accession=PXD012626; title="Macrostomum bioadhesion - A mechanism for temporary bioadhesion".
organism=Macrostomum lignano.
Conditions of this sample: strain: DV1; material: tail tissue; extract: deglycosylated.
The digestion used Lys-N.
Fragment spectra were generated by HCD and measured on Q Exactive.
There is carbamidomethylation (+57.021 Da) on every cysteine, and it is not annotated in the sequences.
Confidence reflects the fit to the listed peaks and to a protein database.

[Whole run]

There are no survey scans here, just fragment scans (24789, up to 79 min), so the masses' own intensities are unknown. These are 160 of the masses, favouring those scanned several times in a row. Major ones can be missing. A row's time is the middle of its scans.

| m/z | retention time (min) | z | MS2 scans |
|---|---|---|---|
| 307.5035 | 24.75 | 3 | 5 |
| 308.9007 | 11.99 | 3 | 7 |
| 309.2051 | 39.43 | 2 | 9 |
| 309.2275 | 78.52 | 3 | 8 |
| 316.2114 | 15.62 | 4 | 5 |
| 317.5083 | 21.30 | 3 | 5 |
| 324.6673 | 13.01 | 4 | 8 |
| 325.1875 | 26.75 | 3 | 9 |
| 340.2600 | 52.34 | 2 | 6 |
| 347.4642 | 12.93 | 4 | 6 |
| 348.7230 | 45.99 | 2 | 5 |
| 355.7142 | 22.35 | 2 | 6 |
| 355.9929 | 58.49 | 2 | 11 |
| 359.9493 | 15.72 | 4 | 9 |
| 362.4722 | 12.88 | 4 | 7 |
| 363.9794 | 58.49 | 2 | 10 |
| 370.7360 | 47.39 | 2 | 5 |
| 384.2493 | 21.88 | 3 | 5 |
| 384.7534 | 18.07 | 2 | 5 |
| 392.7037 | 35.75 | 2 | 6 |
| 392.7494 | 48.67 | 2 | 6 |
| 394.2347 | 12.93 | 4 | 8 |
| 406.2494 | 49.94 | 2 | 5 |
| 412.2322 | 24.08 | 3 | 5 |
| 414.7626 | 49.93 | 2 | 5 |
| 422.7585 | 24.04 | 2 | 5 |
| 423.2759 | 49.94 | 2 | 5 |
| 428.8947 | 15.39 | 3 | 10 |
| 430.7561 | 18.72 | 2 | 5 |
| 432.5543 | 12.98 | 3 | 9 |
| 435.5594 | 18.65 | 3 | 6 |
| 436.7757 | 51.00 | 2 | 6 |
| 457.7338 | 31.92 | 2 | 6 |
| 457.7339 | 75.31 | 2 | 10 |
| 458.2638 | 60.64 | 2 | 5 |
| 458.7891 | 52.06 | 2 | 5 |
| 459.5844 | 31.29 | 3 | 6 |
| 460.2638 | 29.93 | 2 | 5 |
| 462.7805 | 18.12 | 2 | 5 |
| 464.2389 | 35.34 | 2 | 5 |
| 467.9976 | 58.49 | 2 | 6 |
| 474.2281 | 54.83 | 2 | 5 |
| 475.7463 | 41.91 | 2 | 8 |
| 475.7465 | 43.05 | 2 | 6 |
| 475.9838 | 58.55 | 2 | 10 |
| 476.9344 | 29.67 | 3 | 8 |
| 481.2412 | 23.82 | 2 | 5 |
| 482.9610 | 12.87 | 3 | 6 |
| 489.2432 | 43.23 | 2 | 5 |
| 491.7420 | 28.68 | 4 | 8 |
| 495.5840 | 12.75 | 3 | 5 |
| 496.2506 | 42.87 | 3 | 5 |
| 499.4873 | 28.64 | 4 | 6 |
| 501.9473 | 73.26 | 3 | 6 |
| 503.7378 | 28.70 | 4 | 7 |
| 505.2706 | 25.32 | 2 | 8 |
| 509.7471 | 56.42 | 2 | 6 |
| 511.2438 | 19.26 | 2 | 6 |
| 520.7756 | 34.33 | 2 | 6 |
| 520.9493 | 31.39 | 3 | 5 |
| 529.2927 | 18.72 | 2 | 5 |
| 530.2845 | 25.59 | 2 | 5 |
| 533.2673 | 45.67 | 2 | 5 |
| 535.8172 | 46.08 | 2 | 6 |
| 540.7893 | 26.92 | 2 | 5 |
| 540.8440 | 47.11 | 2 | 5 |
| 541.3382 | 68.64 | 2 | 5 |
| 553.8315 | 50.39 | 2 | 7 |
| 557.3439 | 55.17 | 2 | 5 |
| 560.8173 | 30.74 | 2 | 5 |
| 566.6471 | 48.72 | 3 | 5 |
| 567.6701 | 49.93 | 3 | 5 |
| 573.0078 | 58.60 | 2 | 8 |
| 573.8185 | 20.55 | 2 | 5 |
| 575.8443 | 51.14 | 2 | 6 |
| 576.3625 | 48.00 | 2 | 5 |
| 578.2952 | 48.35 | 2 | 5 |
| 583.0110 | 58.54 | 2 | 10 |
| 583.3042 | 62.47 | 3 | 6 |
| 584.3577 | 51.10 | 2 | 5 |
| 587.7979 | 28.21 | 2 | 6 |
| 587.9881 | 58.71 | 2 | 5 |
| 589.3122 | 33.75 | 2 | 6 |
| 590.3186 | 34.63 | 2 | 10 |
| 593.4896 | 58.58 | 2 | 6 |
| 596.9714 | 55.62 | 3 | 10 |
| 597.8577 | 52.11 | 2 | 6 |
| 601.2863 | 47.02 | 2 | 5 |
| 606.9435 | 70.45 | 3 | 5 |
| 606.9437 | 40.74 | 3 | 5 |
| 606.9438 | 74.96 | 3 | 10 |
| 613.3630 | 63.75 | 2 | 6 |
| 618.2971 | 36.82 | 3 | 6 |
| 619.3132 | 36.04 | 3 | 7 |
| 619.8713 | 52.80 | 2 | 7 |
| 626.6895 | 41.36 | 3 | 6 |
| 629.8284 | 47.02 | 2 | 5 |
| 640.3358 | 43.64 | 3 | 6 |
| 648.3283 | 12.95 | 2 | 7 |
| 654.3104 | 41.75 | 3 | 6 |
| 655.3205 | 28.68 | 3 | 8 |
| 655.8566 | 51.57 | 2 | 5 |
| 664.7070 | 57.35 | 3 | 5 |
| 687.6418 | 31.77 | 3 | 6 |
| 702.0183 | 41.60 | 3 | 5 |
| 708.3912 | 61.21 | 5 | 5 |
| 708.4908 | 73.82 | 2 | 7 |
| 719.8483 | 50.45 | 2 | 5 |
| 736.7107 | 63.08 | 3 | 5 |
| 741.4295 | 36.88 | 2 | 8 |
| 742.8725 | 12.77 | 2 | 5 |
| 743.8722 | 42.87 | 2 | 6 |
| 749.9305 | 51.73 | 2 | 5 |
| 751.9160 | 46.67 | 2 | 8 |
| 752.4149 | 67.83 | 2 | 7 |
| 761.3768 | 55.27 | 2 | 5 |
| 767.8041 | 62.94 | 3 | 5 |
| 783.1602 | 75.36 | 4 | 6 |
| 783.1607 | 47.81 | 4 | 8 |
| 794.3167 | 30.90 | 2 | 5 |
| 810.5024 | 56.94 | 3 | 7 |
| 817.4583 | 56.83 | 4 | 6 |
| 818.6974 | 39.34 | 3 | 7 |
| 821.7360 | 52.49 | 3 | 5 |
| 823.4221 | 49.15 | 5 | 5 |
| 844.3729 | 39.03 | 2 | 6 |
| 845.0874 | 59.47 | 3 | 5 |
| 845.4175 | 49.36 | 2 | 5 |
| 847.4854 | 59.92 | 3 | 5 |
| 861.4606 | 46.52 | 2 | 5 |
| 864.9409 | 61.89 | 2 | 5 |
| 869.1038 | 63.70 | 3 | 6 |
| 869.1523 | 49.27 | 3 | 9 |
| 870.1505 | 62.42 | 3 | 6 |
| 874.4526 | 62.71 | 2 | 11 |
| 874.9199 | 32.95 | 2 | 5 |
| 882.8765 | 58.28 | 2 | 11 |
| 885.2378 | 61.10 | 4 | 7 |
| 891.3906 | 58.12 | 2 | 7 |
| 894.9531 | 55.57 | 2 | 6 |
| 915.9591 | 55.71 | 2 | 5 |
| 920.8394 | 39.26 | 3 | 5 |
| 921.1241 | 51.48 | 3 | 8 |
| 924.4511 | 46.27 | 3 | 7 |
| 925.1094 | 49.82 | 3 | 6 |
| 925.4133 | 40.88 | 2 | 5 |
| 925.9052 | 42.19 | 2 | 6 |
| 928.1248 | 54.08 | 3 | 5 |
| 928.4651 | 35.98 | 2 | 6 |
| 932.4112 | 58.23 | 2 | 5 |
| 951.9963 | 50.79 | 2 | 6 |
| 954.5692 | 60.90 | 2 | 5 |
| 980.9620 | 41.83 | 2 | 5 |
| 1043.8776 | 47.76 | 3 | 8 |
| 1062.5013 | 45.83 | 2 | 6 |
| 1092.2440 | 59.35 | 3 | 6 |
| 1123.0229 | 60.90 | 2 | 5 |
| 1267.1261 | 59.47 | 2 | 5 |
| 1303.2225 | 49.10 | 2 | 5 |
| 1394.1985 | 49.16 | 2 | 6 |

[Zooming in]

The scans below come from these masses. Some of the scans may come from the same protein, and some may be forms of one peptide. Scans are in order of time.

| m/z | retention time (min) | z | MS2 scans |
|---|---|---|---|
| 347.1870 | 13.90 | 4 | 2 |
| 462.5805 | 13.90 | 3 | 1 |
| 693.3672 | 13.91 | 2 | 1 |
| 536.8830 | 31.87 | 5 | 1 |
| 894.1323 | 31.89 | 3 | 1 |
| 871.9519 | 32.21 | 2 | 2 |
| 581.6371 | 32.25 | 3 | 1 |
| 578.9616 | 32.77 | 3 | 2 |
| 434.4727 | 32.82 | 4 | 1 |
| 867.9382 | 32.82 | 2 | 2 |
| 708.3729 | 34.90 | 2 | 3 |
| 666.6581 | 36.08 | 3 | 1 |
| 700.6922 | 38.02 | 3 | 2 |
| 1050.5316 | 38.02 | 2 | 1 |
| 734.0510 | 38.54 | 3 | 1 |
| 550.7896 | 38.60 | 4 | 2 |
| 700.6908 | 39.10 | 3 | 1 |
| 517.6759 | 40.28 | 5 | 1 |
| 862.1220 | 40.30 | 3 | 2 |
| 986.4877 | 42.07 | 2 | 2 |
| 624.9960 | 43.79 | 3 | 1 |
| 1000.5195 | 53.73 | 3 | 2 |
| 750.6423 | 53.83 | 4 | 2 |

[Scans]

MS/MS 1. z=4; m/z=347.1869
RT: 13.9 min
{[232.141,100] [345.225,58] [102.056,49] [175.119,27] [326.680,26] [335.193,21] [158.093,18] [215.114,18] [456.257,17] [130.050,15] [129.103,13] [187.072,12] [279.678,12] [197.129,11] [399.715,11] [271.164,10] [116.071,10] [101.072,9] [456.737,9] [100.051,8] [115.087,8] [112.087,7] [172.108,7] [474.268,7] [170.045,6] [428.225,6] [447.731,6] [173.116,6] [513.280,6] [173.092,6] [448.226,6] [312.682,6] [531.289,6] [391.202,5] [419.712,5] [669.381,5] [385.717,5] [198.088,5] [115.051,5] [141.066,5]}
Proposed sequence: KNRAAQEGGELGR
Match probability: 99%
Runners-up: n/a
Interpreted peaks:
ion	m/z
Q immonium	101.072
E immonium	102.056
R-NH3 immonium	112.087
internal GG	115.051
y1-NH3	158.093
y3^2+	173.116
y1	175.119
internal EG	187.072
y2-NH3	215.114
y2	232.141
b5^2+	271.164
b6-NH3^2+	326.680
b6^2+	335.193
y3	345.225
b7-NH3^2+	391.202
b7^2+	399.715
b8-NH3^2+	419.712
b8^2+	428.225
b9-H2O^2+	447.731
b9-NH3^2+	448.226
y4-H2O	456.257
b9^2+	456.737
y4	474.268
y5-H2O	513.280
y5	531.289
b6	669.381

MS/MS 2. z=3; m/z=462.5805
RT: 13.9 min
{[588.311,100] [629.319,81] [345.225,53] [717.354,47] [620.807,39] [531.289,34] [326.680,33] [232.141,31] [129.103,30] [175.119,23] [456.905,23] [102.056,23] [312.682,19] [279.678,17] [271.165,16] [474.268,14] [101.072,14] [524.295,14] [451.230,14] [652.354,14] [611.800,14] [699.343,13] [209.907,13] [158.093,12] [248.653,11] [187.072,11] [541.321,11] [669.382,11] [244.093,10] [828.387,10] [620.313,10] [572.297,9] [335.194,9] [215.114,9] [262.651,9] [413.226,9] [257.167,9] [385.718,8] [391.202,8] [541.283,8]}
The same neutral mass as scan 1, in a different charge state and at about the same time. Shared peaks include that scan's b5^2+, b6, b6^2+, y1, y2, y3, y4 and y5.
Proposed sequence: KNRAAQEGGELGR
Match probability: 99%
Runners-up: n/a
Interpreted peaks:
ion	m/z
Q immonium	101.072
E immonium	102.056
y1-NH3	158.093
y1	175.119
internal EG	187.072
y2-NH3	215.114
y2	232.141
internal EGG	244.093
b5-NH3^2+	262.651
b5^2+	271.165
b6-NH3^2+	326.680
b6^2+	335.194
y3	345.225
b7-NH3^2+	391.202
internal NRAA	413.226
prec-NH3^3+	456.905
y4	474.268
b5-NH3	524.295
y5	531.289
b5	541.321
y11^2+	572.297
y6	588.311
y12-H2O^2+	620.313
y12-NH3^2+	620.807
y12^2+	629.319
b6-NH3	652.354
b6	669.382
y7-H2O	699.343
y7	717.354
y8-NH3	828.387

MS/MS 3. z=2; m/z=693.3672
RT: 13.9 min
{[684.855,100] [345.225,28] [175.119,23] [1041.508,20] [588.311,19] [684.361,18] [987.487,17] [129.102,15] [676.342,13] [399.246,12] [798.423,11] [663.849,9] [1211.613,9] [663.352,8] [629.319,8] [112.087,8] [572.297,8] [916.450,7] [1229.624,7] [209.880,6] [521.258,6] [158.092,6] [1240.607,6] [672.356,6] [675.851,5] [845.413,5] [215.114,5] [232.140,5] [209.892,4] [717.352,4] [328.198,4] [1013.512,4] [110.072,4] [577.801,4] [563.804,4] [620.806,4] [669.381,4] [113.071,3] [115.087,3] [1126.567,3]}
The same neutral mass as scan 2, in a different charge state and at about the same time. The peaks in common include that scan's b6, y1, y2, y3, y6, y7, y11^2+ and y12^2+.
Proposed sequence: KNRAAQEGGELGR
Match probability: 99%
Runners-up: n/a
Interpreted peaks:
ion	m/z
R-NH3 immonium	112.087
y1-NH3	158.092
y1	175.119
y2-NH3	215.114
y2	232.140
y3-NH3	328.198
y3	345.225
b3	399.246
b10^2+	521.258
y11^2+	572.297
b11^2+	577.801
y6	588.311
y12-NH3^2+	620.806
y12^2+	629.319
b6	669.381
prec-H2O^2+	684.361
prec-NH3^2+	684.855
y7	717.352
b7	798.423
y8	845.413
y9	916.450
y10	987.487
a10	1013.512
b10	1041.508
y11-NH3	1126.567
b12	1211.613
y12-NH3	1240.607

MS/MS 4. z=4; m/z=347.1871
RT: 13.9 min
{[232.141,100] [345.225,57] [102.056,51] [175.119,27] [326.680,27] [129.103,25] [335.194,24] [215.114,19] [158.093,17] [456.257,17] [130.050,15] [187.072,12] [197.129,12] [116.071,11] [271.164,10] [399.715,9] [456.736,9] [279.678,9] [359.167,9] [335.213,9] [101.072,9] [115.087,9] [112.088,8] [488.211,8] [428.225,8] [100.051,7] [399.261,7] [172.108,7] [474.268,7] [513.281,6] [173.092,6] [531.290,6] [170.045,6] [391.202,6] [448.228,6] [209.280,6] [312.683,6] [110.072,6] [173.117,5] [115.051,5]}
Same neutral mass as scan 2, at another charge and at about the same time. Recurring here: that scan's b5^2+, b6^2+, y1, y2, y3, y4 and y5.
Proposed sequence: KNRAAQEGGELGR
Match probability: 99%
Runners-up: n/a
Interpreted peaks:
ion	m/z
Q immonium	101.072
E immonium	102.056
R-NH3 immonium	112.088
internal GG	115.051
y1-NH3	158.093
y3^2+	173.117
y1	175.119
internal EG	187.072
y2-NH3	215.114
y2	232.141
b5^2+	271.164
b6-NH3^2+	326.680
b6^2+	335.194
y3	345.225
b7-NH3^2+	391.202
b7^2+	399.715
b8^2+	428.225
b9-NH3^2+	448.228
y4-H2O	456.257
b9^2+	456.736
y4	474.268
y5-H2O	513.281
y5	531.290

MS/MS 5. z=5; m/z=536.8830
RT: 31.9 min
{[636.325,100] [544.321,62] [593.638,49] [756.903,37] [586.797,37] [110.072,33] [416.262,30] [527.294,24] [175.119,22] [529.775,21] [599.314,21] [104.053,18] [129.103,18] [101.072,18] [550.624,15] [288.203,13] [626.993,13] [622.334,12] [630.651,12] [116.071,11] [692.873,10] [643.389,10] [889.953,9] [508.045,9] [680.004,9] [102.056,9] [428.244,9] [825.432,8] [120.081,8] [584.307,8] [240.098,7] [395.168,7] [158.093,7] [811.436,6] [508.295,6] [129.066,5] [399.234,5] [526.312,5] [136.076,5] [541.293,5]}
Proposed sequence: KLRREMEDNVLQHEQMVQQLR
Match probability: 99%
Runners-up: n/a
Interpreted peaks:
ion	m/z
Q immonium	101.072
E immonium	102.056
M immonium	104.053
H immonium	110.072
y1-NH3	158.093
y1	175.119
y2	288.203
internal QHE	395.168
y3-NH3	399.234
y3	416.262
y4-H2O	526.312
y4-NH3	527.294
b8^2+	529.775
y4	544.321
b13^3+	550.624
b9^2+	586.797
b14^3+	593.638
b10^2+	636.325
y5	643.389
b16^3+	680.004
b11^2+	692.873
b12^2+	756.903
b13^2+	825.432
b14^2+	889.953

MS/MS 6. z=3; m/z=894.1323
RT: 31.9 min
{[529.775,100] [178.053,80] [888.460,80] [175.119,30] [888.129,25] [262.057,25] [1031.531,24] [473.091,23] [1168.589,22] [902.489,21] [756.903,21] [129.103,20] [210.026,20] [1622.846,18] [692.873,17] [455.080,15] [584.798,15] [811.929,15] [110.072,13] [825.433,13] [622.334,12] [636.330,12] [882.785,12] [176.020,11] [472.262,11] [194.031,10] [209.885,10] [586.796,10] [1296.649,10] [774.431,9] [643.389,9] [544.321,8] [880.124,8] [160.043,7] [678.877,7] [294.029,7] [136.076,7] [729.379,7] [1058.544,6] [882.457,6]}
The same neutral mass as scan 5, at another charge and at about the same time. The peaks in common include scan 5's b9^2+, b10^2+, b11^2+, b12^2+, b13^2+, y1, y4 and y5.
Proposed sequence: KLRREMEDNVLQHEQMVQQLR
Match probability: 99%
Runners-up: n/a
Interpreted peaks:
ion	m/z
H immonium	110.072
y1	175.119
b7^2+	472.262
b8^2+	529.775
y4	544.321
y9^2+	584.798
b9^2+	586.796
b10^2+	636.330
y5	643.389
b11^2+	692.873
b12^2+	756.903
y6	774.431
y13^2+	811.929
b13^2+	825.433
prec-H2O^3+	888.129
prec-NH3^3+	888.460
y7	902.489
y8	1031.531
b8	1058.544
y9	1168.589
y10	1296.649
y13	1622.846

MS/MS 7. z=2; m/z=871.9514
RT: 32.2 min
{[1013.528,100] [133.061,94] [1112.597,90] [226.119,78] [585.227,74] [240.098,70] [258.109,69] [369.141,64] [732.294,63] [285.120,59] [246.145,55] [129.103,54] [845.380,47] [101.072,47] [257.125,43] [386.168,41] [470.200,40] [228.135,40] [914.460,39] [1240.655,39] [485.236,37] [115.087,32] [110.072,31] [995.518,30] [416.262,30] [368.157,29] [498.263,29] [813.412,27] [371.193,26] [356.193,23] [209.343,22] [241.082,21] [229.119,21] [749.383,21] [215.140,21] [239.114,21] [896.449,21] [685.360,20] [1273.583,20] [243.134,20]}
Proposed sequence: KLEEQGGATVVQQELN
Match probability: 99%
Runners-up: n/a
Interpreted peaks:
ion	m/z
Q immonium	101.072
y1	133.061
y2-H2O	228.135
y2-NH3	229.119
y2	246.145
internal VQQ	356.193
internal QQE-H2O	368.157
internal QEL	371.193
internal QQE	386.168
y4-H2O	485.236
b10-H2O^2+	498.263
b6	685.360
b14^2+	749.383
b8	813.412
b9-H2O	896.449
b9	914.460
b10-H2O	995.518
b10	1013.528
b11	1112.597
b12	1240.655

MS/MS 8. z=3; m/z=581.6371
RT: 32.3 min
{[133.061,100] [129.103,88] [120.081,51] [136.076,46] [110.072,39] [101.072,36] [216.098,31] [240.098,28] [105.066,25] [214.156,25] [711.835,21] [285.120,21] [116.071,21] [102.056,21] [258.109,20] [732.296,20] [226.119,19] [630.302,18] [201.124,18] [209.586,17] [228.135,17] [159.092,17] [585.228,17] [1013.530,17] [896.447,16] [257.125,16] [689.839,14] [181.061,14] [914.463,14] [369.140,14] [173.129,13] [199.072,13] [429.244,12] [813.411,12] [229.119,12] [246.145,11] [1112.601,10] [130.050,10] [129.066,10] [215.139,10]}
The same neutral mass as scan 7, at another charge and at about the same time. The peaks in common include scan 7's b8, b9, b10, b11, y1 and y2.
Proposed sequence: KLEEQGGATVVQQELN
Match probability: 90%
Runners-up: n/a
Interpreted peaks:
ion	m/z
Q immonium	101.072
E immonium	102.056
y1	133.061
y2-H2O	228.135
y2-NH3	229.119
y2	246.145
b8	813.411
b9-H2O	896.447
b9	914.463
b10	1013.530
b11	1112.601

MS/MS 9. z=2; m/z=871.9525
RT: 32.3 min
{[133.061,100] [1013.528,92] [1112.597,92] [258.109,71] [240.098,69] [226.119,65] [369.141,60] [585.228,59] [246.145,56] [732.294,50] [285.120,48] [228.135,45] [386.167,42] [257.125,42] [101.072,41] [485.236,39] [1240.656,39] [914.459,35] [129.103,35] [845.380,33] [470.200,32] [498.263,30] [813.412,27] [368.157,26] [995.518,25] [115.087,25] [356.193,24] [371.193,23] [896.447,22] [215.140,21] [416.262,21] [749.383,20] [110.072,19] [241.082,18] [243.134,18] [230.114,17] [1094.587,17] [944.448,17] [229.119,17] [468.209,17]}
The same neutral mass as scan 8, in a different charge state and at about the same time. Recurring here: scan 8's b8, b9, b10, b11, y1 and y2.
Proposed sequence: KLEEQGGATVVQQELN
Match probability: 90%
Runners-up: n/a
Interpreted peaks:
ion	m/z
Q immonium	101.072
y1	133.061
y2-H2O	228.135
y2-NH3	229.119
internal GAT	230.114
y2	246.145
internal VQQ	356.193
internal QQE-H2O	368.157
internal QEL	371.193
internal QQE	386.167
y4-H2O	485.236
b10-H2O^2+	498.263
b14^2+	749.383
b8	813.412
b9-H2O	896.447
b9	914.459
b10-H2O	995.518
b10	1013.528
b11-H2O	1094.587
b11	1112.597
b12	1240.656

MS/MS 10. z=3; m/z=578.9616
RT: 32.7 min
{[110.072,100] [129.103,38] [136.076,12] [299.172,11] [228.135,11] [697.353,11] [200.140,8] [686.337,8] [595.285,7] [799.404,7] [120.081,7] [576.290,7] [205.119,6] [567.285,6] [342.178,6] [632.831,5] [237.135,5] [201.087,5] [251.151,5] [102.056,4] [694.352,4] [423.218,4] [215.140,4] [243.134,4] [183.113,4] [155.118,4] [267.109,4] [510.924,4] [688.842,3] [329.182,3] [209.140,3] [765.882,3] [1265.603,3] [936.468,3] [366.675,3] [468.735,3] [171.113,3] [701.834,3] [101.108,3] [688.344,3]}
Proposed sequence: KAELEDLHSQLEHVS
Match probability: 99%
Runners-up: n/a
Interpreted peaks:
ion	m/z
a1	101.108
E immonium	102.056
H immonium	110.072
b2-NH3	183.113
b2	200.140
internal AE	201.087
y2	205.119
internal HV-CO	209.140
internal EL-CO	215.140
internal HV	237.135
internal EL	243.134
internal LH	251.151
internal EH	267.109
b3	329.182
y3	342.178
b10-H2O^2+	567.285
b10^2+	576.290
b11^2+	632.831
b6	686.337
b12-H2O^2+	688.344
b12-NH3^2+	688.842
y6-H2O	694.352
b12^2+	697.353
b13^2+	765.882

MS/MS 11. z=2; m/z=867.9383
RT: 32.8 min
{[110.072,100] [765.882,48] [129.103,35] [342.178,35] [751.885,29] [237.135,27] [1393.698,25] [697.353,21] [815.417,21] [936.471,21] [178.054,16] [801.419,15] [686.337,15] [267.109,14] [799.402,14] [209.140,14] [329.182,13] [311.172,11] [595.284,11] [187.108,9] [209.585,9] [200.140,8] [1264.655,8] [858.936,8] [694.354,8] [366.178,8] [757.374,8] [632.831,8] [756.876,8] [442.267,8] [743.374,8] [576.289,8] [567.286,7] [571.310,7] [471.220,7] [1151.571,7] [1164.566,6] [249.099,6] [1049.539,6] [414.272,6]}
The same neutral mass as scan 10, in a different charge state and at about the same time. Shared peaks include that scan's b2, b3, b6, b10^2+, b11^2+, b12^2+, b13^2+ and y3.
Proposed sequence: KAELEDLHSQLEHVS
Match probability: 99%
Runners-up: n/a
Interpreted peaks:
ion	m/z
H immonium	110.072
y2-H2O	187.108
b2	200.140
internal HV-CO	209.140
internal HV	237.135
internal EH-H2O	249.099
internal EH	267.109
b3-H2O	311.172
b3	329.182
y3	342.178
internal DLH	366.178
a4	414.272
b4	442.267
y4	471.220
b10-H2O^2+	567.286
b5	571.310
b10^2+	576.289
b11^2+	632.831
b6	686.337
y6-H2O	694.354
b12^2+	697.353
b13-H2O^2+	756.876
b13-NH3^2+	757.374
b13^2+	765.882
y7	799.402
b14^2+	815.417
prec-H2O^2+	858.936
y9	1049.539
b10	1151.571
y10	1164.566
b11	1264.655
b12	1393.698

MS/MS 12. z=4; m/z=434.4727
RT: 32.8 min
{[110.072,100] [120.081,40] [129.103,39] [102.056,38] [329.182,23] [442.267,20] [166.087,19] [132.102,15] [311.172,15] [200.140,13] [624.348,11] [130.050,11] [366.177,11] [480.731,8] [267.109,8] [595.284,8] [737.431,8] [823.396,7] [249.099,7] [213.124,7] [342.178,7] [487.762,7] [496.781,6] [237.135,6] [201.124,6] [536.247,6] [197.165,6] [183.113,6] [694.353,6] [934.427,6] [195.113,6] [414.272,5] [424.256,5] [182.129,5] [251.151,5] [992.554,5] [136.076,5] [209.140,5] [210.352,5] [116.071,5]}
Same neutral mass as scan 11, at another charge and at about the same time. Recurring here: scan 11's b2, b3, b4 and y3.
Proposed sequence: KAELEDLHSQLEHVS
Match probability: 90%
Runners-up: n/a
Interpreted peaks:
ion	m/z
E immonium	102.056
H immonium	110.072
b2-H2O	182.129
b2-NH3	183.113
b2	200.140
b4-NH3^2+	213.124
b3-H2O	311.172
b3	329.182
y3	342.178
internal DLH	366.177
a4	414.272
b4-H2O	424.256
b4	442.267
y6-H2O	694.353

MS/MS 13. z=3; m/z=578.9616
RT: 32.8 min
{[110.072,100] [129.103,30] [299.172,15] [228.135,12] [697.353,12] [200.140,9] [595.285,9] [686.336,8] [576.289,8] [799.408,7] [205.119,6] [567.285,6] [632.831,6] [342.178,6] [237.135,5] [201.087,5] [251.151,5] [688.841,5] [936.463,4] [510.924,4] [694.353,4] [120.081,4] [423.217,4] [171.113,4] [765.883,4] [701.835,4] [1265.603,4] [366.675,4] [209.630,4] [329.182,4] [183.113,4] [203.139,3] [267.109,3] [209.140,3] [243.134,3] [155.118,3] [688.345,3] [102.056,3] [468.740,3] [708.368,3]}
The same precursor as scan 10 and at about the same time. Recurring here: that scan's b3, b6, b10^2+, b11^2+, b12^2+, b13^2+, y2 and y3.
Proposed sequence: KAELEDLHSQLEHVS
Match probability: 99%
Runners-up: n/a
Interpreted peaks:
ion	m/z
E immonium	102.056
H immonium	110.072
b2-NH3	183.113
b2	200.140
internal AE	201.087
y2	205.119
internal HV-CO	209.140
internal HV	237.135
internal EL	243.134
internal LH	251.151
internal EH	267.109
b3	329.182
y3	342.178
b8^2+	468.740
b10-H2O^2+	567.285
b10^2+	576.289
b11^2+	632.831
b6	686.336
b12-H2O^2+	688.345
b12-NH3^2+	688.841
y6-H2O	694.353
b12^2+	697.353
b13^2+	765.883

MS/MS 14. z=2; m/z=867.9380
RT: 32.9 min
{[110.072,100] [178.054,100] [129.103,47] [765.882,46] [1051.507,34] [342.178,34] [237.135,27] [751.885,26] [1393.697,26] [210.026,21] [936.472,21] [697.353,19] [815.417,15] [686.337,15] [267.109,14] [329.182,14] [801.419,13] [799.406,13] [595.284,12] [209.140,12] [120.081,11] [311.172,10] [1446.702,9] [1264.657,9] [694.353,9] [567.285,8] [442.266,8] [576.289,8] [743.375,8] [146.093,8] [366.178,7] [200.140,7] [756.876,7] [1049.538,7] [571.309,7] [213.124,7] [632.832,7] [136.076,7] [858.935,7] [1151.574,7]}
The same neutral mass as scan 12, at another charge and at about the same time. Shared peaks include that scan's b2, b3, b4 and y3.
Proposed sequence: KAELEDLHSQLEHVS
Match probability: 99%
Runners-up: n/a
Interpreted peaks:
ion	m/z
H immonium	110.072
b2	200.140
internal HV-CO	209.140
internal HV	237.135
internal EH	267.109
b3-H2O	311.172
b3	329.182
y3	342.178
internal DLH	366.178
b4	442.266
b10-H2O^2+	567.285
b5	571.309
b10^2+	576.289
b11^2+	632.832
b6	686.337
y6-H2O	694.353
b12^2+	697.353
b13-H2O^2+	756.876
b13^2+	765.882
b14^2+	815.417
prec-H2O^2+	858.935
b8	936.472
y9	1049.538
b10	1151.574
b11	1264.657
b12	1393.697

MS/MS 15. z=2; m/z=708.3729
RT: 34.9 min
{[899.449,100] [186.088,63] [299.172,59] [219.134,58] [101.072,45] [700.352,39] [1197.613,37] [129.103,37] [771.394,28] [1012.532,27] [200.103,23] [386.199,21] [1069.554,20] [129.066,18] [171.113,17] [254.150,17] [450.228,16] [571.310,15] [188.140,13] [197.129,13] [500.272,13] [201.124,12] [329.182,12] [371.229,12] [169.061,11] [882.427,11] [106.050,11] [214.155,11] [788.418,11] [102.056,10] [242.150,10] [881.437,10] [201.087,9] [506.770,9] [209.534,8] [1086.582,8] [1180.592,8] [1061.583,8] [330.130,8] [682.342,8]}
Proposed sequence: KLEEAEAQLGQLS
Match probability: 99%
Runners-up: n/a
Interpreted peaks:
ion	m/z
Q immonium	101.072
E immonium	102.056
y1	106.050
internal LG	171.113
internal GQ	186.088
internal AQ	200.103
internal EA	201.087
y2-H2O	201.124
internal QL-CO	214.155
y2	219.134
internal QL	242.150
internal QLG	299.172
y3-H2O	329.182
internal EEA	330.130
b3	371.229
b7^2+	386.199
b8^2+	450.228
b4	500.272
b9^2+	506.770
b5	571.310
b6-H2O	682.342
b6	700.352
b7	771.394
b8-H2O	881.437
b8-NH3	882.427
b8	899.449
b9	1012.532
b10	1069.554
b11-NH3	1180.592
b11	1197.613

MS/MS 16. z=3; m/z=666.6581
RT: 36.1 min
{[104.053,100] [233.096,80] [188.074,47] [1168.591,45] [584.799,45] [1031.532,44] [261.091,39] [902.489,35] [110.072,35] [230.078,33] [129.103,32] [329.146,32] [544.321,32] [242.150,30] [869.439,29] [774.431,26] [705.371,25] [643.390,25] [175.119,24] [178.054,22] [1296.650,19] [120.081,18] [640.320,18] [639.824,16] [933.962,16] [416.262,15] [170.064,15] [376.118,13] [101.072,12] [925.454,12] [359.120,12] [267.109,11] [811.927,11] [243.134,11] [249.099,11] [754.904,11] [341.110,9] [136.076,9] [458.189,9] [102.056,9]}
Against scan 6, the neutral mass is about 682.42 Da lighter. Shared peaks include scan 6's y5, y6, y7, y8, y9, y9^2+, y10 and y13^2+. Moved by the same mass: that scan's b8 to 376.118 (b3 here).
Proposed sequence: MEDNVLQHEQMVQQLR
Match probability: 99%
Runners-up: n/a
Interpreted peaks:
ion	m/z
Q immonium	101.072
E immonium	102.056
M immonium	104.053
H immonium	110.072
y1	175.119
internal DN	230.078
a2	233.096
internal LQ	242.150
internal HE-H2O	249.099
b2	261.091
internal HE	267.109
internal DNV	329.146
internal EDN-H2O	341.110
internal EDN	359.120
b3	376.118
y3	416.262
internal EDNV	458.189
y4	544.321
y9^2+	584.799
y10-H2O^2+	639.824
y10-NH3^2+	640.320
y5	643.390
y11^2+	705.371
y12^2+	754.904
y6	774.431
y13^2+	811.927
y14^2+	869.439
y7	902.489
y15-NH3^2+	925.454
y15^2+	933.962
y8	1031.532
y9	1168.591
y10	1296.650

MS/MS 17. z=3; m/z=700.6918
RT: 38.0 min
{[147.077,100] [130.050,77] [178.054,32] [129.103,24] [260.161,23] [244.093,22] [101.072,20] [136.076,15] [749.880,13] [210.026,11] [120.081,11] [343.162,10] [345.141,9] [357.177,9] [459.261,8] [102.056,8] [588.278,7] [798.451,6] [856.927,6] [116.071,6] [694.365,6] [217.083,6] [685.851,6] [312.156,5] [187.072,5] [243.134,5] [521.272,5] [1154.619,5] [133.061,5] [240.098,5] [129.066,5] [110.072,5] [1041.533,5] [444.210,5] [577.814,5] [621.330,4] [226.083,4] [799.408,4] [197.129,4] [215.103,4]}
Proposed sequence: KKQQDAVNELSEQVDQLQ
Match probability: 99%
Runners-up: n/a
Interpreted peaks:
ion	m/z
Q immonium	101.072
E immonium	102.056
y1-H2O	129.066
b2^2+	129.103
y1-NH3	130.050
y1	147.077
internal DA	187.072
internal VD	215.103
internal SE	217.083
y2-NH3	243.134
internal QD	244.093
y2	260.161
internal VNE	343.162
internal SEQ	345.141
internal NEL	357.177
internal NELS	444.210
b9^2+	521.272
b10^2+	577.814
b11^2+	621.330
b12^2+	685.851
b13^2+	749.880
b7	798.451
b14^2+	799.408
b15^2+	856.927
b9	1041.533
b10	1154.619

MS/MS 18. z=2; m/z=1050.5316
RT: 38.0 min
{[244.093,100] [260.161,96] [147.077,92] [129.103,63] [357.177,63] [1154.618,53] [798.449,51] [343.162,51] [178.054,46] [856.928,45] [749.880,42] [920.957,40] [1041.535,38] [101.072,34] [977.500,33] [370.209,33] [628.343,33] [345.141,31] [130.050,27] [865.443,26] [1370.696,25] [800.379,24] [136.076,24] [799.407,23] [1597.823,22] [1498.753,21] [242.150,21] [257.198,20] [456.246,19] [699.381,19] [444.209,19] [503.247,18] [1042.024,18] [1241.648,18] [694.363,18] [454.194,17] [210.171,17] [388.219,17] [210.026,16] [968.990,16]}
The same neutral mass as scan 17, in a different charge state and at about the same time. The peaks in common include scan 17's b7, b9, b10, b13^2+, b14^2+, b15^2+, y1 and y2.
Proposed sequence: KKQQDAVNELSEQVDQLQ
Match probability: 99%
Runners-up: n/a
Interpreted peaks:
ion	m/z
Q immonium	101.072
y1-NH3	130.050
y1	147.077
y2-H2O	242.150
internal QD	244.093
b2	257.198
y2	260.161
internal VNE	343.162
internal SEQ	345.141
internal NEL	357.177
y3-H2O	370.209
y3	388.219
internal NELS	444.209
internal VNEL	456.246
y4	503.247
b5	628.343
b6	699.381
b13^2+	749.880
b7	798.449
b14^2+	799.407
b15^2+	856.928
b16^2+	920.957
b17-NH3^2+	968.990
b17^2+	977.500
b9	1041.535
prec-NH3^2+	1042.024
b10	1154.618
b11	1241.648
b12	1370.696
b13	1498.753
b14	1597.823

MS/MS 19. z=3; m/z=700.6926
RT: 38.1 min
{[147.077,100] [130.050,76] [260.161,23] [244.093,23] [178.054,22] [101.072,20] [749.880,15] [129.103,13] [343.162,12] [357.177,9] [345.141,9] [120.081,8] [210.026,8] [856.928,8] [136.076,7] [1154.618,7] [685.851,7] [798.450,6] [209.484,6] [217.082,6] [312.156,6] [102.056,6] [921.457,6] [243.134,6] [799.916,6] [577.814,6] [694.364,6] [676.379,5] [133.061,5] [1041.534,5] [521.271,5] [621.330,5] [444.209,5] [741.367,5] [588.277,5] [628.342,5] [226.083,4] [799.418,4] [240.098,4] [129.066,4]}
Same precursor as scan 17 and at about the same time. The peaks in common include scan 17's b10^2+, b11^2+, b12^2+, b13^2+, b14^2+, b15^2+, y1 and y2.
Proposed sequence: KKQQDAVNELSEQVDQLQ
Match probability: 99%
Runners-up: n/a
Interpreted peaks:
ion	m/z
Q immonium	101.072
E immonium	102.056
y1-H2O	129.066
b2^2+	129.103
y1-NH3	130.050
y1	147.077
internal SE	217.082
y2-NH3	243.134
internal QD	244.093
y2	260.161
internal VNE	343.162
internal SEQ	345.141
internal NEL	357.177
internal NELS	444.209
b9^2+	521.271
b10^2+	577.814
b11^2+	621.330
b5	628.342
b12^2+	685.851
b13-NH3^2+	741.367
b13^2+	749.880
b7	798.450
b14^2+	799.418
b14^2+ isotope	799.916
b15^2+	856.928
b9	1041.534
b10	1154.618

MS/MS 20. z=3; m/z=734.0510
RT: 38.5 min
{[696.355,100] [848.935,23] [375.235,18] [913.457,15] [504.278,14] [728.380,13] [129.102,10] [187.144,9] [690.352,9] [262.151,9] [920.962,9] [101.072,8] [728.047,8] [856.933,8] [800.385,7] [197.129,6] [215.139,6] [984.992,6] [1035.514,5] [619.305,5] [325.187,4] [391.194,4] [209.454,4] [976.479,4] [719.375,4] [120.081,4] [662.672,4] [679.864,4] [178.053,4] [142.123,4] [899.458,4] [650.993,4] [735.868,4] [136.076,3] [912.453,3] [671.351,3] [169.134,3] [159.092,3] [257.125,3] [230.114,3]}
Proposed sequence: LTQQLEEARRNLEDESRL
Match probability: 90%
Runners-up: n/a
Interpreted peaks:
ion	m/z
Q immonium	101.072
a2	187.144
b2-H2O	197.129
b2	215.139
internal TQ	230.114
internal QQ	257.125
b3-H2O	325.187
y3	375.235
y4	504.278
y5	619.305
y16^3+	662.672
y11-NH3^2+	671.351
y11^2+	679.864
b6-NH3	696.355
prec-H2O^3+	728.047
prec-NH3^3+	728.380
y12-NH3^2+	735.868
y13-NH3^2+	800.385
b14^2+	848.935
y14-NH3^2+	856.933
b8	913.457
y15-NH3^2+	920.962
y16-NH3^2+	984.992
y17-NH3^2+	1035.514

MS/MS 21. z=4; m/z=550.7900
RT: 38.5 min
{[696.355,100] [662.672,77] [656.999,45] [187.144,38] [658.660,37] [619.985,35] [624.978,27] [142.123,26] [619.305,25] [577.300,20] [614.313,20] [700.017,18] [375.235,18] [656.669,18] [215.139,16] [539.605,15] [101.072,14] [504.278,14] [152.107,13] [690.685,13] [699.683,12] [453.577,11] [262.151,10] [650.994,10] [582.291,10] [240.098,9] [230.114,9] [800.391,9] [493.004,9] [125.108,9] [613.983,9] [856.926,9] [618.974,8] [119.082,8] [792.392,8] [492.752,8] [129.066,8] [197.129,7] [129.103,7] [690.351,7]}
Same neutral mass as scan 20, at another charge and at about the same time. The peaks in common include that scan's b2, y3, y4, y5 and y16^3+.
Proposed sequence: LTQQLEEARRNLEDESRL
Match probability: 99%
Runners-up: n/a
Interpreted peaks:
ion	m/z
Q immonium	101.072
a2	187.144
b2-H2O	197.129
b2	215.139
internal TQ	230.114
y3	375.235
y11^3+	453.577
y4	504.278
y13^3+	539.605
y14^3+	577.300
y5	619.305
y15^3+	619.985
y16^3+	662.672
b17^3+	690.351
b17^3+ isotope	690.685
y17^3+	696.355
y13-NH3^2+	800.391
y14-NH3^2+	856.926

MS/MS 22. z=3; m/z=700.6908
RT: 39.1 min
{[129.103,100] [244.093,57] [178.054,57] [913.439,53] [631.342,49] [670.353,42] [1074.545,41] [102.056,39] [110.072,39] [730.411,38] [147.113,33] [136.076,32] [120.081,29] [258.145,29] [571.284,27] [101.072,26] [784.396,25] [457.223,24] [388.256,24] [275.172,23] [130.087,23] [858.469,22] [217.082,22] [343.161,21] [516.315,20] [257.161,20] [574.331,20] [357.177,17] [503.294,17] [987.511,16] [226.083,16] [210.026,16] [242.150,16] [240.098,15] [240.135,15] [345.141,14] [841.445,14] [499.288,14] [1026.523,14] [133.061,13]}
Proposed sequence: KQQDAVNELSEQVDQLQK
Match probability: 99%
Runners-up: n/a
Interpreted peaks:
ion	m/z
Q immonium	101.072
E immonium	102.056
y1-H2O	129.103
y1-NH3	130.087
y1	147.113
internal SE	217.082
b2-NH3	240.135
internal QL	242.150
internal QD	244.093
b2	257.161
y2-NH3	258.145
y2	275.172
internal VNE	343.161
internal SEQ	345.141
internal NEL	357.177
y3	388.256
b8^2+	457.223
y4-NH3	499.288
y4	516.315
b5	571.284
y5	631.342
b6	670.353
y6	730.411
b7	784.396
y7-NH3	841.445
y7	858.469
b8	913.439
y8	987.511
b9	1026.523
y9	1074.545

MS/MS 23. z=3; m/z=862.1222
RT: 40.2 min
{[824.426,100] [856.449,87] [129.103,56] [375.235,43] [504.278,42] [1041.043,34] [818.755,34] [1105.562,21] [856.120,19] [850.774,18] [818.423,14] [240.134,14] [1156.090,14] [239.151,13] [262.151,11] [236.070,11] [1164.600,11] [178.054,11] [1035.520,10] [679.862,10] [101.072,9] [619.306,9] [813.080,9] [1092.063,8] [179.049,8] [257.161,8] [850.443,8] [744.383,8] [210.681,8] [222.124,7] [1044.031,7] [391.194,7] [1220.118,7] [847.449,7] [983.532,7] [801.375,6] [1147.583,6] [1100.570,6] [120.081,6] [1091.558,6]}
Against scan 20, the neutral mass is about 384.21 Da heavier. The peaks in common include scan 20's y3, y4, y5 and y11^2+. Moved by the same mass, divided by the ion's charge: scan 20's b14^2+ to 1041.043 (b17^2+ here).
Proposed sequence: KQQLTQQLEEARRNLEDESRL
Match probability: 90%
Runners-up: n/a
Interpreted peaks:
ion	m/z
Q immonium	101.072
b2-H2O	239.151
b2-NH3	240.134
b2	257.161
y3	375.235
y4	504.278
y5	619.306
y11^2+	679.862
y12^2+	744.383
prec-H2O^3+	856.120
prec-NH3^3+	856.449
b16^2+	983.532
y17-NH3^2+	1035.520
b17^2+	1041.043
y17^2+	1044.031
y18-H2O^2+	1091.558
y18-NH3^2+	1092.063
y18^2+	1100.570
b18^2+	1105.562
y19-NH3^2+	1156.090
y19^2+	1164.600
y20-NH3^2+	1220.118

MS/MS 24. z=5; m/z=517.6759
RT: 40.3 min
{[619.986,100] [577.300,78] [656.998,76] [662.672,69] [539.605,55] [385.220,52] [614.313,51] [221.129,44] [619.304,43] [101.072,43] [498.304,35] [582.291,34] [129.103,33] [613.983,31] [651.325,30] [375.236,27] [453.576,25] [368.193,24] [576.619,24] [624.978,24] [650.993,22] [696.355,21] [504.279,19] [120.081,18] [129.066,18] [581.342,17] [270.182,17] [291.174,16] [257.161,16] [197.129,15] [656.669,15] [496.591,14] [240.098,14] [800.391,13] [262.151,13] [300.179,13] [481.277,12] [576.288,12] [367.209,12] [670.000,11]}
Same neutral mass as scan 23, in a different charge state and at about the same time. Shared peaks include that scan's b2, y3, y4 and y5.
Proposed sequence: KQQLTQQLEEARRNLEDESRL
Match probability: 99%
Runners-up: n/a
Interpreted peaks:
ion	m/z
Q immonium	101.072
b2	257.161
b5-H2O^2+	291.174
b5^2+	300.179
b3-H2O	367.209
b3-NH3	368.193
y3	375.236
b3	385.220
y11^3+	453.576
b4-NH3	481.277
y12^3+	496.591
b4	498.304
y4	504.279
y13^3+	539.605
y14^3+	577.300
b5-H2O	581.342
y5	619.304
y15^3+	619.986
y16^3+	662.672
y17^3+	696.355
y13-NH3^2+	800.391

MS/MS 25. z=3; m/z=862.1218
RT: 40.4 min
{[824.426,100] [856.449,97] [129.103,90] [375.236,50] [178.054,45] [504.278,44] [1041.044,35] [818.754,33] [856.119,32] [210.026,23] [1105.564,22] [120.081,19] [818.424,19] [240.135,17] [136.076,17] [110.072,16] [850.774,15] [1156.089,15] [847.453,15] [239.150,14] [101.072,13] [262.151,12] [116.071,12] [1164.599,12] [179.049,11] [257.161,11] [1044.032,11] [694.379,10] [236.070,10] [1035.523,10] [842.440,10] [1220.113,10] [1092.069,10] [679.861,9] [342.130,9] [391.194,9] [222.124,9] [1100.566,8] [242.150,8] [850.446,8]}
Same neutral mass as scan 24, at another charge and at about the same time. Shared peaks include scan 24's b2, y3 and y4.
Proposed sequence: KQQLTQQLEEARRNLEDESRL
Match probability: 90%
Runners-up: n/a
Interpreted peaks:
ion	m/z
Q immonium	101.072
b2-H2O	239.150
b2-NH3	240.135
internal QL	242.150
b2	257.161
y3	375.236
y4	504.278
y11^2+	679.861
prec-H2O^3+	856.119
prec-NH3^3+	856.449
y17-NH3^2+	1035.523
b17^2+	1041.044
y17^2+	1044.032
y18^2+	1100.566
b18^2+	1105.564
y19-NH3^2+	1156.089
y19^2+	1164.599
y20-NH3^2+	1220.113

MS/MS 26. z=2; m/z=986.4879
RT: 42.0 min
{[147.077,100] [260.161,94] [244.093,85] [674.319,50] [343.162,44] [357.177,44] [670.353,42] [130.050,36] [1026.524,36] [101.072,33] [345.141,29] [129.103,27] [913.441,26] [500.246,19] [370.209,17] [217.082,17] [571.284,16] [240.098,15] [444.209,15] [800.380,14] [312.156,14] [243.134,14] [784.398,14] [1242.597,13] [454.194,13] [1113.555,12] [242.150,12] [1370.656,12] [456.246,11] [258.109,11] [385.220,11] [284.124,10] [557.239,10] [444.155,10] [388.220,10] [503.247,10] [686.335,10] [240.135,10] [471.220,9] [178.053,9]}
Against scan 18, this peptide measures about 128.09 Da lighter. Shared peaks include scan 18's y1, y2, y3 and y4. Shifted by that mass: that scan's b5 to 500.246 (b4 here), b6 to 571.284 (b5 here), b7 to 670.353 (b6 here), b9 to 913.441 (b8 here), b10 to 1026.524 (b9 here).
Proposed sequence: KQQDAVNELSEQVDQLQ
Match probability: 99%
Runners-up: n/a
Interpreted peaks:
ion	m/z
Q immonium	101.072
y1-NH3	130.050
y1	147.077
internal SE	217.082
internal EQ-H2O	240.098
b2-NH3	240.135
y2-H2O	242.150
y2-NH3	243.134
internal QD	244.093
internal EQ	258.109
y2	260.161
internal VNE	343.162
internal SEQ	345.141
internal NEL	357.177
y3-H2O	370.209
b3	385.220
y3	388.220
internal NELS	444.209
internal VNEL	456.246
internal QVDQ	471.220
b4	500.246
y4	503.247
b5	571.284
b6	670.353
b7	784.398
b8	913.441
b9	1026.524
b10	1113.555
b11	1242.597
b12	1370.656

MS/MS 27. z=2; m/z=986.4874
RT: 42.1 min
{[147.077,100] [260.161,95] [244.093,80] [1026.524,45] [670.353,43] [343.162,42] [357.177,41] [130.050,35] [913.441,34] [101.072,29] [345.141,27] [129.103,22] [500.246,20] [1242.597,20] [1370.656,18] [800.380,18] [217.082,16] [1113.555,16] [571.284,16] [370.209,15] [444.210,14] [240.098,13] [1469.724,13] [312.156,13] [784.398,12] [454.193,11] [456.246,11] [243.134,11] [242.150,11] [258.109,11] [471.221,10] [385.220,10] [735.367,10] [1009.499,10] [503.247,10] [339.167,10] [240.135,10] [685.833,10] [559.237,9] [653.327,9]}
The same precursor as scan 26 and at about the same time. Recurring here: scan 26's b8, b9, b10, b11, b12, y1, y2 and y4.
Proposed sequence: KQQDAVNELSEQVDQLQ
Match probability: 99%
Runners-up: n/a
Interpreted peaks:
ion	m/z
Q immonium	101.072
y1-NH3	130.050
y1	147.077
internal SE	217.082
internal EQ-H2O	240.098
b2-NH3	240.135
y2-H2O	242.150
y2-NH3	243.134
internal QD	244.093
internal EQ	258.109
y2	260.161
internal NEL-H2O	339.167
internal VNE	343.162
internal SEQ	345.141
internal NEL	357.177
y3-H2O	370.209
b3	385.220
internal NELS	444.210
internal VNEL	456.246
internal QVDQ	471.221
b4	500.246
y4	503.247
b5	571.284
b6-NH3	653.327
b6	670.353
b12^2+	685.833
b13^2+	735.367
b7	784.398
b8	913.441
b9-NH3	1009.499
b9	1026.524
b10	1113.555
b11	1242.597
b12	1370.656
b13	1469.724

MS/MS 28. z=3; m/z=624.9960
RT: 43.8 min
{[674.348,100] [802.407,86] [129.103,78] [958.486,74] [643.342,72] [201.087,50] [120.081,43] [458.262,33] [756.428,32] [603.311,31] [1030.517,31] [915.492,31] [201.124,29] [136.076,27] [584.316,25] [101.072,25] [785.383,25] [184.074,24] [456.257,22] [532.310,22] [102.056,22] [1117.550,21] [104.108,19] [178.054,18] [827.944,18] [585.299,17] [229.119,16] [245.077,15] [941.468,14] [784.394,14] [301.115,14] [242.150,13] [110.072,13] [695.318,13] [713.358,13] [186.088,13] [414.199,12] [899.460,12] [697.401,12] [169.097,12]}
Proposed sequence: KTLDGQLSDLQARLDEA
Match probability: 99%
Runners-up: n/a
Interpreted peaks:
ion	m/z
Q immonium	101.072
E immonium	102.056
internal GQ	186.088
y2-H2O	201.087
internal LS	201.124
internal LD	229.119
internal QL	242.150
internal DE	245.077
internal DGQ	301.115
internal LDGQ	414.199
internal ARLD	456.257
b4	458.262
y5-H2O	585.299
y5	603.311
b6	643.342
y6	674.348
b7	756.428
y7-H2O	784.394
y7-NH3	785.383
y7	802.407
b15^2+	827.944
y8	915.492
b9-NH3	941.468
b9	958.486
y9	1030.517
y10	1117.550

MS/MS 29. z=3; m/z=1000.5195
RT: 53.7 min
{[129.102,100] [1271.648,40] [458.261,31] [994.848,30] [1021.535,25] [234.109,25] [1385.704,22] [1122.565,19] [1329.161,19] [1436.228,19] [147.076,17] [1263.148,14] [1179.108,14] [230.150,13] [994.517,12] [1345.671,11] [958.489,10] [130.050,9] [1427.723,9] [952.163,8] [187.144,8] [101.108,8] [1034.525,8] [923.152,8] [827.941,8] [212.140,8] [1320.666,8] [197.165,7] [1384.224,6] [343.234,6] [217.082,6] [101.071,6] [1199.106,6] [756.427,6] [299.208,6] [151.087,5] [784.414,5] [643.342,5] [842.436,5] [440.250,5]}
Compared with scan 28, the neutral mass is about 1126.57 Da heavier. Shared peaks include that scan's b4, b6, b7, b9 and b15^2+.
Proposed sequence: KTLDGQLSDLQARLDEATRQIGDLQSQ
Match probability: 90%
Runners-up: n/a
Interpreted peaks:
ion	m/z
Q immonium	101.071
a1	101.108
y1-NH3	130.050
y1	147.076
b2-H2O	212.140
y2-NH3	217.082
b2	230.150
y2	234.109
b3	343.234
b4-H2O	440.250
b4	458.261
b6	643.342
b7	756.427
b15^2+	827.941
b9	958.489
prec-H2O^3+	994.517
prec-NH3^3+	994.848
y18^2+	1021.535
y20^2+	1122.565
y21^2+	1179.108
b23^2+	1263.148
y23^2+	1271.648
y24^2+	1329.161
y12	1345.671
y25^2+	1385.704
y26-NH3^2+	1427.723
y26^2+	1436.228

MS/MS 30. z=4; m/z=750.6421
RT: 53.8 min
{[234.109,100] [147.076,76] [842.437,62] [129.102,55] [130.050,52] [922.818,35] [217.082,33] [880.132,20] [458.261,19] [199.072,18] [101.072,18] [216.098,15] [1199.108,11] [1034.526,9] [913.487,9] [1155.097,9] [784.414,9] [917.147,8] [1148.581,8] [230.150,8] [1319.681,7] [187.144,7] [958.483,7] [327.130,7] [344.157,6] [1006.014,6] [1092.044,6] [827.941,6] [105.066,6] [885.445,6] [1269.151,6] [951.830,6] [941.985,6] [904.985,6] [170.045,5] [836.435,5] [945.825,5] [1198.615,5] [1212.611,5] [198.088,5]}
The same neutral mass as scan 29, at another charge and at about the same time. Recurring here: scan 29's b2, b4, b9, b15^2+, y1 and y2.
Proposed sequence: KTLDGQLSDLQARLDEATRQIGDLQSQ
Match probability: 90%
Runners-up: n/a
Interpreted peaks:
ion	m/z
Q immonium	101.072
y1-NH3	130.050
y1	147.076
y2-H2O	216.098
y2-NH3	217.082
b2	230.150
y2	234.109
y3-H2O	344.157
b4	458.261
b15^2+	827.941
b23^3+	842.437
b24^3+	880.132
b25^3+	922.818
b26^3+	951.830
b9	958.483
y11-H2O	1198.615

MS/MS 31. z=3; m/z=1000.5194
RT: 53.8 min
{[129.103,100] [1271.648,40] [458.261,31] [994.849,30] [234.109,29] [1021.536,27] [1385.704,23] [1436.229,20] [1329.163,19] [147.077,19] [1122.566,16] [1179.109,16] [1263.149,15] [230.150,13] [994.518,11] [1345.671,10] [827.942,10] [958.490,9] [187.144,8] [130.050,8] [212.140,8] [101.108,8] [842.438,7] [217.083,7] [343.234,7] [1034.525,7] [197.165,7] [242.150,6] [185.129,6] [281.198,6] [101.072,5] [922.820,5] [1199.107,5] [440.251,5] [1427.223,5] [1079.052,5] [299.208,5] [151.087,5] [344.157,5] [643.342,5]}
The same precursor as scan 29 and at about the same time. Recurring here: that scan's y12, y18^2+, y20^2+, y21^2+, y23^2+, y24^2+, y25^2+ and y26^2+.
Proposed sequence: KTLDGQLSDLQARLDEATRQIGDLQSQ
Match probability: 90%
Runners-up: n/a
Interpreted peaks:
ion	m/z
Q immonium	101.072
a1	101.108
y1-NH3	130.050
y1	147.077
b2-H2O	212.140
y2-NH3	217.083
b2	230.150
y2	234.109
internal QL	242.150
b3	343.234
y3-H2O	344.157
b4-H2O	440.251
b4	458.261
b6	643.342
b15^2+	827.942
b9	958.490
prec-H2O^3+	994.518
prec-NH3^3+	994.849
y18^2+	1021.536
y19^2+	1079.052
y20^2+	1122.566
y21^2+	1179.109
b23^2+	1263.149
y23^2+	1271.648
y24^2+	1329.163
y12	1345.671
y25^2+	1385.704
y26^2+	1436.229

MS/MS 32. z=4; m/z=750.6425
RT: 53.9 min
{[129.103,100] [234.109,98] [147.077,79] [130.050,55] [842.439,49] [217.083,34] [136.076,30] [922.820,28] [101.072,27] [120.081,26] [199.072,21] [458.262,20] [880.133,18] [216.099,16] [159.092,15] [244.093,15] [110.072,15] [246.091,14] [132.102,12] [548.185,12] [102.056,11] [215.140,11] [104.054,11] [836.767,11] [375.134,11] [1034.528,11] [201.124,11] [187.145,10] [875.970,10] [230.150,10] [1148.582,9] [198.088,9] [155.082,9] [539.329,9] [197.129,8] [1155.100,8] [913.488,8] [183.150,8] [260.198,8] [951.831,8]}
Same precursor as scan 30 and at about the same time. Shared peaks include scan 30's b2, b4, b23^3+, b24^3+, b25^3+, b26^3+, y1 and y2.
Proposed sequence: KTLDGQLSDLQARLDEATRQIGDLQSQ
Match probability: 60%
Runners-up: n/a
Interpreted peaks:
ion	m/z
Q immonium	101.072
E immonium	102.056
y1-NH3	130.050
y1	147.077
internal TL-CO	187.145
internal TL-H2O	197.129
internal LS	201.124
internal TL	215.140
y2-H2O	216.099
y2-NH3	217.083
b2	230.150
y2	234.109
b4	458.262
b23^3+	842.439
b24^3+	880.133
b25^3+	922.820
b26^3+	951.831

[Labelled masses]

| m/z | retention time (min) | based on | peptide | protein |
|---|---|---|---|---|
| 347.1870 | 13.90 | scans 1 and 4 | KNRAAQEGGELGR | Myosin heavy chain (A0A267EE99) |
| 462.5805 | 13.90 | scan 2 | KNRAAQEGGELGR | Myosin heavy chain (A0A267EE99) |
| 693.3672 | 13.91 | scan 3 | KNRAAQEGGELGR | Myosin heavy chain (A0A267EE99) |
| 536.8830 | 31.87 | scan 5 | KLRREMEDNVLQHEQMVQQLR | Myosin heavy chain (A0A267EE99) |
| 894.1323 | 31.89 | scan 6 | KLRREMEDNVLQHEQMVQQLR | Myosin heavy chain (A0A267EE99) |
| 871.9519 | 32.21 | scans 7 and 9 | KLEEQGGATVVQQELN | Myosin heavy chain (A0A267EE99) |
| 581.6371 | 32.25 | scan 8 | KLEEQGGATVVQQELN | Myosin heavy chain (A0A267EE99) |
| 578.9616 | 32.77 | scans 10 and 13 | KAELEDLHSQLEHVS | Myosin heavy chain (A0A267EE99) |
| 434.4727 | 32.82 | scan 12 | KAELEDLHSQLEHVS | Myosin heavy chain (A0A267EE99) |
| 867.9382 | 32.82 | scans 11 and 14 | KAELEDLHSQLEHVS | Myosin heavy chain (A0A267EE99) |
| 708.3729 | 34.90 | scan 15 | KLEEAEAQLGQLS | Myosin heavy chain (A0A267EE99) |
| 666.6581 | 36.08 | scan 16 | MEDNVLQHEQMVQQLR | Myosin heavy chain (A0A267EE99) |
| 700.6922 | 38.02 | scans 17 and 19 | KKQQDAVNELSEQVDQLQ | Myosin heavy chain (A0A267EE99) |
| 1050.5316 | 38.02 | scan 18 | KKQQDAVNELSEQVDQLQ | Myosin heavy chain (A0A267EE99) |
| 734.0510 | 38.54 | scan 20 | LTQQLEEARRNLEDESRL | Myosin heavy chain (A0A267EE99) |
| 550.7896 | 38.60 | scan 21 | LTQQLEEARRNLEDESRL | Myosin heavy chain (A0A267EE99) |
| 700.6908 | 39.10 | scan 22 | KQQDAVNELSEQVDQLQK | Myosin heavy chain (A0A267EE99) |
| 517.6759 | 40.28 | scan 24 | KQQLTQQLEEARRNLEDESRL | Myosin heavy chain (A0A267EE99) |
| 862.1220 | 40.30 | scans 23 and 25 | KQQLTQQLEEARRNLEDESRL | Myosin heavy chain (A0A267EE99) |
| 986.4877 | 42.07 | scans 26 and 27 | KQQDAVNELSEQVDQLQ | Myosin heavy chain (A0A267EE99) |
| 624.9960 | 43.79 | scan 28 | KTLDGQLSDLQARLDEA | Myosin heavy chain (A0A267EE99) |
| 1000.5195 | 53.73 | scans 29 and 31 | KTLDGQLSDLQARLDEATRQIGDLQSQ | Myosin heavy chain (A0A267EE99) |
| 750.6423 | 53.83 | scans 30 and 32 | KTLDGQLSDLQARLDEATRQIGDLQSQ | Myosin heavy chain (A0A267EE99) |

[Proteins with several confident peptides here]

- Scans 1, 2, 3, 4, 5, 6, 7, 8, 9, 10, 11, 12, 13, 14, 15, 16, 17, 18, 19, 20, 21, 22, 23, 24, 25, 26, 27, 28, 29, 30 and 31: 13 peptides of Myosin heavy chain (BOX15_Mlig030327g1, A0A267EE99). These scans cover residues 1146-1161, 1170-1209, 1222-1236, 1247-1299 and 1302-1322 of its 1943 residues. Scan 32 may belong here too.